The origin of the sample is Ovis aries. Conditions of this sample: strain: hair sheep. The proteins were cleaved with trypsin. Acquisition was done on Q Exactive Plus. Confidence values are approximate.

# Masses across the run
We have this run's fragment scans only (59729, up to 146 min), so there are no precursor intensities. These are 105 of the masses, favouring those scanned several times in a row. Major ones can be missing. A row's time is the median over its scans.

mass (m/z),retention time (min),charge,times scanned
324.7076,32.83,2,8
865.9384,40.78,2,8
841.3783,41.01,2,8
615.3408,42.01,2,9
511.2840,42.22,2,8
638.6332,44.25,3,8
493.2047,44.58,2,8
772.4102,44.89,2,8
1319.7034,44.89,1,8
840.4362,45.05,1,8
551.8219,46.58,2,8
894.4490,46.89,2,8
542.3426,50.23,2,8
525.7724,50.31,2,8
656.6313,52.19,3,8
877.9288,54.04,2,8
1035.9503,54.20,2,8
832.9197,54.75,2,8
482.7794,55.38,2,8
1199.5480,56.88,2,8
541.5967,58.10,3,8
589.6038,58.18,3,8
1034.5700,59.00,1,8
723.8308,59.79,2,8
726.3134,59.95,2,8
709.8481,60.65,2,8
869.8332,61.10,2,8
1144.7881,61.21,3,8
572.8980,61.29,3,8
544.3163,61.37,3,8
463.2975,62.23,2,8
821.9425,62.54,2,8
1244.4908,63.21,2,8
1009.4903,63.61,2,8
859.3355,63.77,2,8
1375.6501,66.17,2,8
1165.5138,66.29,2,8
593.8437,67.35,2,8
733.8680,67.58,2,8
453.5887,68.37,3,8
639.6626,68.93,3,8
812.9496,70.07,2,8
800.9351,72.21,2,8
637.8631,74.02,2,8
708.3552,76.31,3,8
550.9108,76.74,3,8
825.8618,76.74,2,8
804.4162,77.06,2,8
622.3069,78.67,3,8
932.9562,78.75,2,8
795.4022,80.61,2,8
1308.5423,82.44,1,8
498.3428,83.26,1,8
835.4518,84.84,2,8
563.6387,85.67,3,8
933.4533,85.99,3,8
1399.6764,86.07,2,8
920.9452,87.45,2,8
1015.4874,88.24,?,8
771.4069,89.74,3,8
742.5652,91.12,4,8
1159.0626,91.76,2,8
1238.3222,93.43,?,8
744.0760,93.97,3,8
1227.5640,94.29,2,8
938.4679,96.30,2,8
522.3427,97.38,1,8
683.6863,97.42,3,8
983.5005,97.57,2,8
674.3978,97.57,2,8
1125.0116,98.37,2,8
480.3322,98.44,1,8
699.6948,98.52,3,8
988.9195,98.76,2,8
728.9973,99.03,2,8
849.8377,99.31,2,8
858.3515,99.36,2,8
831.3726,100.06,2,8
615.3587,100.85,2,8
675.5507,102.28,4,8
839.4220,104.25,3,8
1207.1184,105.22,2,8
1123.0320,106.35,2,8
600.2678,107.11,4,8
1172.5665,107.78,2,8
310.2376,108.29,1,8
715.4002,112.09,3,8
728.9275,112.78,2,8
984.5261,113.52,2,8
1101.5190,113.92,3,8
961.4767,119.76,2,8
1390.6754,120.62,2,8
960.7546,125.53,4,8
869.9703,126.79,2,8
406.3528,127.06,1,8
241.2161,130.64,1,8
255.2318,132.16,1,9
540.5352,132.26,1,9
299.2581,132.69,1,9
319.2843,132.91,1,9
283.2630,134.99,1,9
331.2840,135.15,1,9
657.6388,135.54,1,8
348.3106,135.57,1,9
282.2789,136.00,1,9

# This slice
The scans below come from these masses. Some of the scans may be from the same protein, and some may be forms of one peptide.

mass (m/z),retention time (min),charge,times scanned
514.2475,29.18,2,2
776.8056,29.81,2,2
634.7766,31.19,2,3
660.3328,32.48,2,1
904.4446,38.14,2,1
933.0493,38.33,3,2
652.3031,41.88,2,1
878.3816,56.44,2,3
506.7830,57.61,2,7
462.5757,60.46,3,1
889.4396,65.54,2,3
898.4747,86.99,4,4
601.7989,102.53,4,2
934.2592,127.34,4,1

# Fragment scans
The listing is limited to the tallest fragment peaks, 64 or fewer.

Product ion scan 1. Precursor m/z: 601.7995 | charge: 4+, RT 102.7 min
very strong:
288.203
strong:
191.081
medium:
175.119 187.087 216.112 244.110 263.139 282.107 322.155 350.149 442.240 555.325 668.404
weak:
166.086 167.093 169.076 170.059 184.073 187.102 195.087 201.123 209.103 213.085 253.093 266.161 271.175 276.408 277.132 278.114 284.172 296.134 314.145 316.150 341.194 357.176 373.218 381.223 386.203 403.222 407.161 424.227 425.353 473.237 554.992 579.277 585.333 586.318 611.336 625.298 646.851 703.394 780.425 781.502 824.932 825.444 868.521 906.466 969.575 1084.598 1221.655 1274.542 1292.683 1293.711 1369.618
Putative peptide: YWGWYNEIAHDTSLLITGHK
Confidence: 99%
Marked peaks:
266.161	y2-H2O
284.172	y2
296.134	internal TGH
322.155	a2
341.194	y3
350.149	b2
357.176	internal NEI
424.227	y4-H2O
442.240	y4
555.325	y5
611.336	y11²⁺
646.851	y12²⁺
668.404	y6
703.394	y13²⁺
781.502	y7
824.932	y15²⁺
868.521	y8
906.466	y16²⁺
969.575	y9
1084.598	y10
1221.655	y11
1292.683	y12

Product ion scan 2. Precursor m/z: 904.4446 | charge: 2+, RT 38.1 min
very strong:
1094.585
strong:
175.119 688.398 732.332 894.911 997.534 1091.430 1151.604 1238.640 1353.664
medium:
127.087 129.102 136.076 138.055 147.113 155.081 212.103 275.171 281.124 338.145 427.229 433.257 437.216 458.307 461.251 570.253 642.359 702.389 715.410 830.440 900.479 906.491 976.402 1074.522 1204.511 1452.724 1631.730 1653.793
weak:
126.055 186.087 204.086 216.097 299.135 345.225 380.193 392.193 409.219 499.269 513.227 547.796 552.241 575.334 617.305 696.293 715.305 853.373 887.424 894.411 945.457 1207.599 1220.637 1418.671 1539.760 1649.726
Putative peptide: GPGGSVDSGPPPDTELGIR
Confidence: 99%
Marked peaks:
127.087	a2
155.081	b2
175.119	y1
212.103	b3
299.135	internal PGGS
338.145	b5-H2O
345.225	y3
437.216	b6-H2O
458.307	y4
499.269	y9²⁺
513.227	internal PGGSVD
547.796	y10²⁺
552.241	b7-H2O
570.253	b7
688.398	y6
696.293	b9-H2O
900.479	y8
997.534	y9
1094.585	y10
1151.604	y11
1220.637	y12-H2O
1238.640	y12
1353.664	y13
1452.724	y14
1539.760	y15
1653.793	y17

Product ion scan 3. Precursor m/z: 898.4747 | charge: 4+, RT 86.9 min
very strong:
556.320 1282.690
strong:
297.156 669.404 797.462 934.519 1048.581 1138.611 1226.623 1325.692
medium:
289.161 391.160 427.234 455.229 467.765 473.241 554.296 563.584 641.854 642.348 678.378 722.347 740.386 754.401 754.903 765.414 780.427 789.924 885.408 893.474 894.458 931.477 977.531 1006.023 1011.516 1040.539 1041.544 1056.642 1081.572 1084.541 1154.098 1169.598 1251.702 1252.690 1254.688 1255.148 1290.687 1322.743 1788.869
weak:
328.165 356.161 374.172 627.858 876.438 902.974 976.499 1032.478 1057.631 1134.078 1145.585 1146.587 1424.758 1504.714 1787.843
Putative peptide: GLGLELPVPQQEPMELGHRPGTTTLTRAHPNNK picked at isotope +2
Confidence: 35%
Marked peaks:
455.229	y4-NH3
754.401	y14²⁺
754.903	y14²⁺ 13C
893.474	precursor-H2O⁴⁺
977.531	y18-NH3²⁺
1040.539	y28³⁺
1041.544	b19²⁺
1081.572	b20-NH3²⁺
1252.690	y11

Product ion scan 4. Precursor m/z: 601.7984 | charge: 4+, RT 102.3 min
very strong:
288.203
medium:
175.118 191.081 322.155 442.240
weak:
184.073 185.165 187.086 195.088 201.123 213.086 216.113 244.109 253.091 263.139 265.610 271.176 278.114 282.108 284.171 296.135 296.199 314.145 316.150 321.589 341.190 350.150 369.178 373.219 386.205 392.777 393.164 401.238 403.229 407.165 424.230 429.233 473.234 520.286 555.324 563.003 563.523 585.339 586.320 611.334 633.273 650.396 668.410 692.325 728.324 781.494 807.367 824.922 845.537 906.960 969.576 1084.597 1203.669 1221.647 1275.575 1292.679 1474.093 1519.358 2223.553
The same precursor as scan 1 and at about the same time. Recurring here: scan 1's y6, y7, y9, y10, y11, y11²⁺, y12 and y15²⁺.
Putative peptide: YWGWYNEIAHDTSLLITGHK
Confidence: 99%
Marked peaks:
284.171	y2
296.135	internal TGH
322.155	a2
341.190	y3
350.150	b2
407.165	b3
424.230	y4-H2O
442.240	y4
555.324	y5
611.334	y11²⁺
650.396	y6-H2O
668.410	y6
781.494	y7
824.922	y15²⁺
969.576	y9
1084.597	y10
1203.669	y11-H2O
1221.647	y11
1292.679	y12

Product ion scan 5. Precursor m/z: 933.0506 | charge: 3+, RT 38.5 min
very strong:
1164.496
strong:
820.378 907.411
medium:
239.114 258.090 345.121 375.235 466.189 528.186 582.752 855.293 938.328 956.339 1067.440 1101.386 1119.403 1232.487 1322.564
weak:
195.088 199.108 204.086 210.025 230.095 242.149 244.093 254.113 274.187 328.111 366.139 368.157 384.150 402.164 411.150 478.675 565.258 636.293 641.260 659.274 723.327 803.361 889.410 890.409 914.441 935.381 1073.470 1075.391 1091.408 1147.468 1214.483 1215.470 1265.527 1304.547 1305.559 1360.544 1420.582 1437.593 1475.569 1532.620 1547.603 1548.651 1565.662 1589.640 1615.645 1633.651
Putative peptide: THEC(cam)PDDTYIQDGTPC(cam)SPSAVC(cam)MR
Confidence: 99%
Marked peaks:
199.108	internal TP
230.095	internal C(cam)P-CO
239.114	b2
242.149	internal IQ
244.093	internal QD
258.090	internal C(cam)P
328.111	internal PDD
345.121	internal PC(cam)S
368.157	b3
402.164	internal QDGT
466.189	y3
478.675	b8²⁺
528.186	b4
565.258	y4
582.752	y10²⁺
636.293	y5
723.327	y6
803.361	y7-NH3
820.378	y7
855.293	b7
889.410	y8-H2O
890.409	y8-H2O 13C
907.411	y8
938.328	b8-H2O
956.339	b8
1067.440	y9
1091.408	a9
1101.386	b9-H2O
1119.403	b9
1147.468	y10-NH3
1164.496	y10
1214.483	b10-H2O
1232.487	b10
1304.547	y12-H2O
1305.559	y12-H2O 13C
1322.564	y12
1360.544	b11
1437.593	y13
1475.569	b12
1565.662	y14
1615.645	b14-H2O
1633.651	b14

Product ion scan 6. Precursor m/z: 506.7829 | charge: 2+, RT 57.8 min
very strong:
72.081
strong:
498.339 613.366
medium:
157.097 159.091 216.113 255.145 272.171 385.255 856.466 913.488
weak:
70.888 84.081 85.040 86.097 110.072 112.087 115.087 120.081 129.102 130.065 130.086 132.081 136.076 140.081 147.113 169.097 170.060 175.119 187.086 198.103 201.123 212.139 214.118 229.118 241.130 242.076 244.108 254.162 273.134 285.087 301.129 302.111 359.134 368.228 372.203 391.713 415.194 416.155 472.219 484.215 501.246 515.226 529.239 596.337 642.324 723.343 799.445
Putative peptide: no peptide assigned

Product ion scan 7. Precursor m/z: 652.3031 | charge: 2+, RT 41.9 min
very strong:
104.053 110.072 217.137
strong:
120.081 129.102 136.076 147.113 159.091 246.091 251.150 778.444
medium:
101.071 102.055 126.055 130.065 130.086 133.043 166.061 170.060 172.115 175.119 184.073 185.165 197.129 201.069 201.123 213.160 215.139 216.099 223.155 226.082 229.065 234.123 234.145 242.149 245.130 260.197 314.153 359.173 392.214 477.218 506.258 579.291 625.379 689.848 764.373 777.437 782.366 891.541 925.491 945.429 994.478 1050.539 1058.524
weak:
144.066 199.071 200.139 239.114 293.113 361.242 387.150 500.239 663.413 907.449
Putative peptide: MNLYEFNSASK
Confidence: 99%
Marked peaks:
102.055	immonium E
104.053	immonium M
120.081	immonium F
129.102	y1-H2O
130.086	y1-NH3
136.076	immonium Y
147.113	y1
229.065	b2-NH3
234.145	y2
246.091	b2
359.173	b3
392.214	y4
506.258	y5
782.366	y7
945.429	y8
1058.524	y9

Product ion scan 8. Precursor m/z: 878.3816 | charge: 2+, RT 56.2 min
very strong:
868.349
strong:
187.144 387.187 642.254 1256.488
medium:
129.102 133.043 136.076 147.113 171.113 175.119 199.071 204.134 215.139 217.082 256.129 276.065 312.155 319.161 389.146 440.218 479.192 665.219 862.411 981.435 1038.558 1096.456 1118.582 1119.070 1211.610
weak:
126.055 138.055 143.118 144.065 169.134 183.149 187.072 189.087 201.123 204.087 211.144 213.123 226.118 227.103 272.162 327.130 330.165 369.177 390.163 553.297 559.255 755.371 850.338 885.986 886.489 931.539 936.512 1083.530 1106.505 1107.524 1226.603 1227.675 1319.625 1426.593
Putative peptide: DTLGIC(cam)DLPEYC(cam)DGK
Confidence: 99%
Marked peaks:
129.102	y1-H2O
133.043	immonium C(cam)
136.076	immonium Y
143.118	internal LG-CO
147.113	y1
171.113	internal LG
183.149	internal LP-CO
187.144	internal TL-CO
189.087	a2
199.071	b2-H2O
204.134	y2
211.144	internal LP
215.139	internal TL
217.082	b2
227.103	internal PE
272.162	internal TLG
276.065	internal C(cam)D
312.155	b3-H2O
319.161	y3
330.165	b3
369.177	b4-H2O
387.187	b4
389.146	internal IC(cam)D
390.163	internal PEY
479.192	y4
642.254	y5
665.219	internal PEYC(cam)D
850.338	y7-H2O
868.349	y7
981.435	y8
1096.456	y9
1256.488	y10
1426.593	y12

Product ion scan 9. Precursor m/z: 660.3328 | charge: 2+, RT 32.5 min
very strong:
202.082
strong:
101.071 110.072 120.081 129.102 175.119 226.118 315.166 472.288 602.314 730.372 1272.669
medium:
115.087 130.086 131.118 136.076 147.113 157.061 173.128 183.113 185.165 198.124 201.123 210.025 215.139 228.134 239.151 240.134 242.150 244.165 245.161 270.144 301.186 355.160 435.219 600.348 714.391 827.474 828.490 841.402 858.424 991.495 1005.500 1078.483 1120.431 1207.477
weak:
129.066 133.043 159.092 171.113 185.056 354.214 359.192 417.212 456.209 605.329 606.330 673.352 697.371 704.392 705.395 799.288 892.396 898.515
Putative peptide: SNLFQGAPQETK
Confidence: 99%
Marked peaks:
101.071	immonium Q
120.081	immonium F
129.102	y1-H2O
130.086	y1-NH3
147.113	y1
185.056	b2-NH3
202.082	b2
226.118	internal GAP
315.166	b3
355.160	internal PQE
359.192	y3-H2O
456.209	internal PQET
602.314	y5
673.352	y6
730.372	y7
841.402	y8-NH3
858.424	y8
1005.500	y9

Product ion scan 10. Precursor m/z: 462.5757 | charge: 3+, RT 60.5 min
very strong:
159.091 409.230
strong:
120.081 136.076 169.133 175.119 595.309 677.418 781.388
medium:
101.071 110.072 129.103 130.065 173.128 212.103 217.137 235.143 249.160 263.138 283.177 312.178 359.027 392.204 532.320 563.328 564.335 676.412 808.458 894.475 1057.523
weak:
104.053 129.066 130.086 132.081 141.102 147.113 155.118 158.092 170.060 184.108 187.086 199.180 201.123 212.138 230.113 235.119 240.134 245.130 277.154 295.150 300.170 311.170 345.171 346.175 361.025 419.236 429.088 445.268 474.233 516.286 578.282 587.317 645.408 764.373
Putative peptide: AGTVYLWWPHR
Confidence: 99%
Marked peaks:
101.071	a2
110.072	immonium H
129.066	b2
136.076	immonium Y
158.092	y1-NH3
159.091	immonium W
173.128	internal TV-CO
175.119	y1
201.123	internal TV
212.103	b3-H2O
230.113	b3
235.119	internal PH
235.143	internal VY-CO
249.160	internal YL-CO
263.138	internal VY
277.154	internal YL
295.150	y2-NH3
300.170	internal LW
311.170	b4-H2O
312.178	y2
392.204	y3-NH3
409.230	y3
474.233	b5-H2O
578.282	y4-NH3
587.317	b6-H2O
595.309	y4
764.373	y5-NH3
781.388	y5
894.475	y6
1057.523	y7

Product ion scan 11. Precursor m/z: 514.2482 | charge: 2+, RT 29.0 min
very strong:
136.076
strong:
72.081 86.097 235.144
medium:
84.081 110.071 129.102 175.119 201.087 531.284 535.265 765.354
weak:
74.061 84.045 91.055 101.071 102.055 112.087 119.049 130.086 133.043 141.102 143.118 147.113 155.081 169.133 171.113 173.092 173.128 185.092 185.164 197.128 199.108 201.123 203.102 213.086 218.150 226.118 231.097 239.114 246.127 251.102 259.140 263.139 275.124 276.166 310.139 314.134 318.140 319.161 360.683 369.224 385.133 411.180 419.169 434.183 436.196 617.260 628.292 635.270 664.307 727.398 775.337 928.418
Putative peptide: VYTEVC(cam)TR
Confidence: 99%
Marked peaks:
72.081	immonium V
74.061	immonium T
84.045	immonium E-H2O
102.055	immonium E
112.087	immonium R-NH3
133.043	immonium C(cam)
136.076	immonium Y
175.119	y1
203.102	internal TE-CO
213.086	internal TE-H2O
231.097	internal TE
235.144	a2
259.140	y2-NH3
263.139	b2
276.166	y2
419.169	y3-NH3
436.196	y3
535.265	y4
664.307	y5
765.354	y6
928.418	y7

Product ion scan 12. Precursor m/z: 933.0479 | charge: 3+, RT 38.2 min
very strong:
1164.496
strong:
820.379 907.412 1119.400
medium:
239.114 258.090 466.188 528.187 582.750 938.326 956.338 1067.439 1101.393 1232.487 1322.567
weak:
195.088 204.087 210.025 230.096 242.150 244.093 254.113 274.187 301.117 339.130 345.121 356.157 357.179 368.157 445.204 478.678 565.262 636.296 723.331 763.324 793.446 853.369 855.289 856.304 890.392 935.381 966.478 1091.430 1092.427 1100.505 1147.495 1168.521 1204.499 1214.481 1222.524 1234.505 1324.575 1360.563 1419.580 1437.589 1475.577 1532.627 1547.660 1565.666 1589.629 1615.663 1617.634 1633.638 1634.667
Same precursor as scan 5 and at about the same time. The peaks in common include that scan's y7, y8, y9, y10, y10²⁺, y12, y13 and y14.
Putative peptide: THEC(cam)PDDTYIQDGTPC(cam)SPSAVC(cam)MR
Confidence: 99%
Marked peaks:
230.096	internal C(cam)P-CO
239.114	b2
242.150	internal IQ
244.093	internal QD
258.090	internal C(cam)P
301.117	internal QDG
345.121	internal PC(cam)S
357.179	internal IQD
368.157	b3
445.204	y8-H2O²⁺
466.188	y3
478.678	b8²⁺
528.187	b4
565.262	y4
582.750	y10²⁺
636.296	y5
723.331	y6
820.379	y7
855.289	b7
890.392	y8-NH3
907.412	y8
938.326	b8-H2O
956.338	b8
1067.439	y9
1101.393	b9-H2O
1119.400	b9
1164.496	y10
1204.499	a10
1214.481	b10-H2O
1232.487	b10
1322.567	y12
1360.563	b11
1419.580	y13-H2O
1437.589	y13
1475.577	b12
1547.660	y14-H2O
1565.666	y14
1615.663	b14-H2O
1633.638	b14

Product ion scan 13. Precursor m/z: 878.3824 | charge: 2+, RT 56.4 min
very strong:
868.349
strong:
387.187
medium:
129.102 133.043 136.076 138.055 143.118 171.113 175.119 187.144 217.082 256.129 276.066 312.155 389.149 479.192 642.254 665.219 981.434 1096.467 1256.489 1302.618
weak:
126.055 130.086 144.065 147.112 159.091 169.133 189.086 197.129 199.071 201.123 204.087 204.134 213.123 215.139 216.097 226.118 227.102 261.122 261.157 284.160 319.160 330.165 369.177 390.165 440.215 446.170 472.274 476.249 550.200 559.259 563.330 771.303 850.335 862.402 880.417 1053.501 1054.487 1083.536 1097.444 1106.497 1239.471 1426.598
Same precursor as scan 8 and at about the same time. The peaks in common include scan 8's y3, y4, y5, y7, y8, y9, y10 and y12.
Putative peptide: DTLGIC(cam)DLPEYC(cam)DGK
Confidence: 99%
Marked peaks:
129.102	y1-H2O
130.086	y1-NH3
133.043	immonium C(cam)
136.076	immonium Y
143.118	internal LG-CO
147.112	y1
171.113	internal LG
187.144	internal TL-CO
189.086	a2
197.129	internal TL-H2O
199.071	b2-H2O
204.134	y2
215.139	internal TL
217.082	b2
227.102	internal PE
276.066	internal C(cam)D
312.155	b3-H2O
319.160	y3
330.165	b3
369.177	b4-H2O
387.187	b4
389.149	internal IC(cam)D
390.165	internal PEY
446.170	internal GIC(cam)D
479.192	y4
550.200	internal PEYC(cam)
642.254	y5
665.219	internal PEYC(cam)D
771.303	y6
850.335	y7-H2O
868.349	y7
981.434	y8
1096.467	y9
1239.471	y10-NH3
1256.489	y10
1426.598	y12

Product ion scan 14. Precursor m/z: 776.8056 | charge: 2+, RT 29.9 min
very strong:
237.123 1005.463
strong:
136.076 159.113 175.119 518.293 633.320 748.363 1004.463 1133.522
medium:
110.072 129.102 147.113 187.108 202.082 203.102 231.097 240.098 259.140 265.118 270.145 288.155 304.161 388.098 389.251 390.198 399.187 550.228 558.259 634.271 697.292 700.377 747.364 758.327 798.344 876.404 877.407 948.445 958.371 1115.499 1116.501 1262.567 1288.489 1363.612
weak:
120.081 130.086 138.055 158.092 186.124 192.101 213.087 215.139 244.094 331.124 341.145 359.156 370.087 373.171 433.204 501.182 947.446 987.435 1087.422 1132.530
Putative peptide: TYSNEC(cam)TFC(cam)NEK
Confidence: 99%
Marked peaks:
120.081	immonium F
129.102	y1-H2O
130.086	y1-NH3
136.076	immonium Y
147.113	y1
237.123	a2
265.118	b2
331.124	internal SNE
373.171	y3-NH3
390.198	y3
550.228	y4
697.292	y5
798.344	y6
958.371	y7
1087.422	y8
1288.489	y10

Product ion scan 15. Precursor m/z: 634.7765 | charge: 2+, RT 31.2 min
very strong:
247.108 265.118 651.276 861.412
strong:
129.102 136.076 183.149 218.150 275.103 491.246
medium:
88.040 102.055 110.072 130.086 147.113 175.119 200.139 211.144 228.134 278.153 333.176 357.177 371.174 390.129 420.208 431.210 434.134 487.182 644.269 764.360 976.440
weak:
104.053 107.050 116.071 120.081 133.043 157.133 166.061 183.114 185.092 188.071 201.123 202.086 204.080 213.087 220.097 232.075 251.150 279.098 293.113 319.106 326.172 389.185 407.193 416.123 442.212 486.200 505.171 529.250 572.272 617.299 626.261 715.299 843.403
Putative peptide: EYDPIC(cam)ASDAK
Confidence: 99%
Marked peaks:
88.040	immonium D
102.055	a1
129.102	y1-H2O
130.086	y1-NH3
133.043	immonium C(cam)
136.076	immonium Y
147.113	y1
183.149	internal PI-CO
185.092	internal DP-CO
200.139	y2-H2O
201.123	y2-NH3
204.080	internal C(cam)A-CO
211.144	internal PI
213.087	internal DP
218.150	y2
232.075	internal C(cam)A
265.118	a2
275.103	b2-H2O
279.098	internal YD
293.113	b2
319.106	internal C(cam)AS
326.172	internal DPI
333.176	y3
371.174	internal PIC(cam)
390.129	b3-H2O
420.208	y4
431.210	y8²⁺
434.134	internal C(cam)ASD
442.212	internal PIC(cam)A
486.200	internal DPIC(cam)
487.182	b4-H2O
491.246	y5
626.261	precursor-NH3²⁺
644.269	internal PIC(cam)ASD
651.276	y6
764.360	y7
843.403	y8-H2O
861.412	y8
976.440	y9

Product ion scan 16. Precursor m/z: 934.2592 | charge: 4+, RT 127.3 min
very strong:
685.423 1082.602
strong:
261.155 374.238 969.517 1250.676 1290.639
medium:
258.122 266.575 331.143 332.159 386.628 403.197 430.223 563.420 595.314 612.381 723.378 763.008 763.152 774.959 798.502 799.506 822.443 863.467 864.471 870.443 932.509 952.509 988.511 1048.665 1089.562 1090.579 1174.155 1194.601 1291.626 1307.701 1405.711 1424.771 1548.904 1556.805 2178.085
Putative peptide: VVSATHQVFLPAYAAWTTELGNLQSHLIPTLLNK picked at isotope +1
Confidence: 90%
Marked peaks:
258.122	internal AW
261.155	y2
332.159	internal PAY
374.238	y3
403.197	internal PAYA
595.314	b6
685.423	y6
723.378	b7
798.502	y7
799.506	y7 13C
822.443	b8
969.517	b9
1048.665	y9
1082.602	b10
1250.676	b12

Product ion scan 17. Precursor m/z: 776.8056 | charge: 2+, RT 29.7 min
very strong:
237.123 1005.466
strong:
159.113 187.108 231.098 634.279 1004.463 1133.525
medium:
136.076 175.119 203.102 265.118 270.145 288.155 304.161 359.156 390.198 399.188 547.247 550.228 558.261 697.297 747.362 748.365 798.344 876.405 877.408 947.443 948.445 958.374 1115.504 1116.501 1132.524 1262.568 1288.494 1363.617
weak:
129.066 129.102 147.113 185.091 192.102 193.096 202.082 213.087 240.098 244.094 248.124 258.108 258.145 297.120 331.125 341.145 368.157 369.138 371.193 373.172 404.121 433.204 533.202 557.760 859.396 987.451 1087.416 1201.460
Same precursor as scan 14 and at about the same time. Recurring here: scan 14's y1, y3, y4, y5, y6, y7, y8 and y10.
Putative peptide: TYSNEC(cam)TFC(cam)NEK
Confidence: 99%
Marked peaks:
129.102	y1-H2O
136.076	immonium Y
147.113	y1
237.123	a2
258.145	y2-H2O
265.118	b2
331.125	internal SNE
373.172	y3-NH3
390.198	y3
404.121	internal NEC(cam)
533.202	y4-NH3
550.228	y4
697.297	y5
798.344	y6
958.374	y7
1087.416	y8
1201.460	y9
1288.494	y10

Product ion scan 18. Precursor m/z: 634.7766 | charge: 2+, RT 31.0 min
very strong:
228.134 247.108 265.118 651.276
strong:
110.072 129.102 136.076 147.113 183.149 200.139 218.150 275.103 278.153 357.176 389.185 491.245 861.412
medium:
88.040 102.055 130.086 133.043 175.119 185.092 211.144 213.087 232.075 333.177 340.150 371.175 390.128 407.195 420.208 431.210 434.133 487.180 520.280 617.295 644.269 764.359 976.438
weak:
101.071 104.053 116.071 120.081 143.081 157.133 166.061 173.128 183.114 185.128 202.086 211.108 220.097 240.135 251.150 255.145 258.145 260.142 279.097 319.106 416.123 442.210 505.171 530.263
The same precursor as scan 15 and at about the same time. Shared peaks include scan 15's y3, y4, y5, y6, y7, y8, y8²⁺ and y9.
Putative peptide: EYDPIC(cam)ASDAK
Confidence: 99%
Marked peaks:
88.040	immonium D
102.055	a1
129.102	y1-H2O
130.086	y1-NH3
133.043	immonium C(cam)
136.076	immonium Y
147.113	y1
200.139	y2-H2O
218.150	y2
265.118	a2
275.103	b2-H2O
319.106	internal C(cam)AS
333.177	y3
371.175	internal PIC(cam)
390.128	b3-H2O
420.208	y4
431.210	y8²⁺
434.133	internal C(cam)ASD
442.210	internal PIC(cam)A
487.180	b4-H2O
491.245	y5
644.269	internal PIC(cam)ASD
651.276	y6
764.359	y7
861.412	y8
976.438	y9

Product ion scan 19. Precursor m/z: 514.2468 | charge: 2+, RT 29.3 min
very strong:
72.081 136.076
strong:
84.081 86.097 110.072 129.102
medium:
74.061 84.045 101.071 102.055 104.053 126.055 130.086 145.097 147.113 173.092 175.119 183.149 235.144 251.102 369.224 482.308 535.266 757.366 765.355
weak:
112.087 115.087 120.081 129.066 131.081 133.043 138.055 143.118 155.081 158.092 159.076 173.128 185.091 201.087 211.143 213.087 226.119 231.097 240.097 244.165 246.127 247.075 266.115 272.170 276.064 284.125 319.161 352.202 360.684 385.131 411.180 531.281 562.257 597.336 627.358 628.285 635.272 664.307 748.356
Same precursor as scan 11 and at about the same time. Shared peaks include scan 11's y1, y4, y5 and y6.
Putative peptide: VYTEVC(cam)TR
Confidence: 98%
Marked peaks:
72.081	immonium V
74.061	immonium T
84.045	immonium E-H2O
102.055	immonium E
112.087	immonium R-NH3
133.043	immonium C(cam)
136.076	immonium Y
158.092	y1-NH3
175.119	y1
235.144	a2
535.266	y4
664.307	y5
765.355	y6
Probably mixed in: TAVC(cam)DIPPR (2+), giving b2 173.092, y2 272.170, y3 369.224, y4 482.308, y5 597.336, y6 757.366

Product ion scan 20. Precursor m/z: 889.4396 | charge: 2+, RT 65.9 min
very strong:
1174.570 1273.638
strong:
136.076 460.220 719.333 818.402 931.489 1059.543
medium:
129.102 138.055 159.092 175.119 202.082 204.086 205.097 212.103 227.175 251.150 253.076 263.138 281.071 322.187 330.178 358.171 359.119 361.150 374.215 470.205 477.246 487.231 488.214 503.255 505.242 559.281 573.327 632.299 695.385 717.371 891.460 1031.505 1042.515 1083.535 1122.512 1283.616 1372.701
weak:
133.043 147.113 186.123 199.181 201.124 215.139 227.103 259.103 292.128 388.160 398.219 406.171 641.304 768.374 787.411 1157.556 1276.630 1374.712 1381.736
Putative peptide: FGSNVVDQLVSEEQAR
Confidence: 99%
Marked peaks:
175.119	y1
202.082	internal SN
205.097	b2
259.103	internal GSN
292.128	b3
358.171	internal GSNV
374.215	y3
388.160	b4-H2O
406.171	b4
477.246	a5
487.231	b5-H2O
488.214	b5-NH3
503.255	y4
505.242	b5
632.299	y5
719.333	b7
818.402	y7
931.489	y8
1042.515	b10-NH3
1059.543	b10
1157.556	y10-NH3
1174.570	y10
1273.638	y11
1372.701	y12

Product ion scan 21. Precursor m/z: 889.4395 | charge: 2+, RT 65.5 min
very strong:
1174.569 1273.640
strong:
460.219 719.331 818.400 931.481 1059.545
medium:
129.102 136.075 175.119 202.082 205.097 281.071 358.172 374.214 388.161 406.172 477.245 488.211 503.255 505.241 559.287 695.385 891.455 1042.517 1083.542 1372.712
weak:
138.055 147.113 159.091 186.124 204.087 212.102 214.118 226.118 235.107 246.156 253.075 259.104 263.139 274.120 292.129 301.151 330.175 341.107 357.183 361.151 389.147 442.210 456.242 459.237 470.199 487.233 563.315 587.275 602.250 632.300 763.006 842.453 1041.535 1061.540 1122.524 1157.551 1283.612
Same precursor as scan 20 and at about the same time. Shared peaks include that scan's y3, y4, y5, y7, y8, y10, y11 and y12.
Putative peptide: FGSNVVDQLVSEEQAR
Confidence: 99%
Marked peaks:
175.119	y1
186.124	internal NV-CO
202.082	internal SN
205.097	b2
214.118	internal NV
246.156	y2
259.104	internal GSN
274.120	b3-H2O
292.129	b3
301.151	internal SNV
358.172	internal GSNV
374.214	y3
388.161	b4-H2O
389.147	b4-NH3
406.172	b4
456.242	internal VDQL
477.245	a5
487.233	b5-H2O
488.211	b5-NH3
503.255	y4
505.241	b5
632.300	y5
719.331	b7
818.400	y7
931.481	y8
1041.535	b10-H2O
1042.517	b10-NH3
1059.545	b10
1157.551	y10-NH3
1174.569	y10
1273.640	y11
1372.712	y12

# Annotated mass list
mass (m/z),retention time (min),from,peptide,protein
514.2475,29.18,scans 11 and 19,VYTEVC(cam)TR,Uncharacterized protein (A0AC11AJV7)
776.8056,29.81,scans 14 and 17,TYSNEC(cam)TFC(cam)NEK,Uncharacterized protein (A0AC11AJV7)
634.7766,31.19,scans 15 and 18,EYDPIC(cam)ASDAK,Uncharacterized protein (A0AC11AJV7)
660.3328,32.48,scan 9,SNLFQGAPQETK,Sulfurtransferase (A0A836D479)
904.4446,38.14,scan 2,GPGGSVDSGPPPDTELGIR,Disintegrin and metalloproteinase domain-containing protein 20-like (A0A836A9Y0)
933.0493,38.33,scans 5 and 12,THEC(cam)PDDTYIQDGTPC(cam)SPSAVC(cam)MR,Disintegrin and metalloproteinase domain-containing protein 20-like (A0A836A9Y0)
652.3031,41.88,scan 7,MNLYEFNSASK,Disintegrin and metalloproteinase domain-containing protein 20-like (A0A836A9Y0)
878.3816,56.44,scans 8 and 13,DTLGIC(cam)DLPEYC(cam)DGK,Disintegrin and metalloproteinase domain-containing protein 20-like (A0A836A9Y0)
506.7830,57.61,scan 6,not assigned,-
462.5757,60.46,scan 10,AGTVYLWWPHR,Disintegrin and metalloproteinase domain-containing protein 20-like (A0A836A9Y0)
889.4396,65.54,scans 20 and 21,FGSNVVDQLVSEEQAR,Sulfurtransferase (A0A836D479)
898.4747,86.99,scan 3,GLGLELPVPQQEPMELGHRPGTTTLTRAHPNNK picked at isotope +2 (only a guess),"Sulfurtransferase (A0A836D479), if the peptide is right"
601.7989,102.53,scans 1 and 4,YWGWYNEIAHDTSLLITGHK,Disintegrin and metalloproteinase domain-containing protein 20-like (A0A836A9Y0)
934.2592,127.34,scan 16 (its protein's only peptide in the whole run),VVSATHQVFLPAYAAWTTELGNLQSHLIPTLLNK picked at isotope +1,RELCH (rests on one peptide)

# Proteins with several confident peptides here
- Scans 1, 2, 4, 5, 7, 8, 10, 12 and 13: 6 peptides of Disintegrin and metalloproteinase domain-containing protein 20-like (JEQ12_018425, A0A836A9Y0). These scans cover residues 301-311, 370-380, 390-409, 576-614 and 783-801 of its 847 residues.
- Scans 9, 20 and 21: 2 peptides of Sulfurtransferase (JEQ12_014805, A0A836D479). These scans cover residues 451-466 and 508-519 of its 578 residues. Scan 3 may belong here too.
- Scans 11, 14, 15, 17, 18 and 19: 3 peptides of Uncharacterized protein (A0AC11AJV7). These scans cover residues 72-102 of its 119 residues.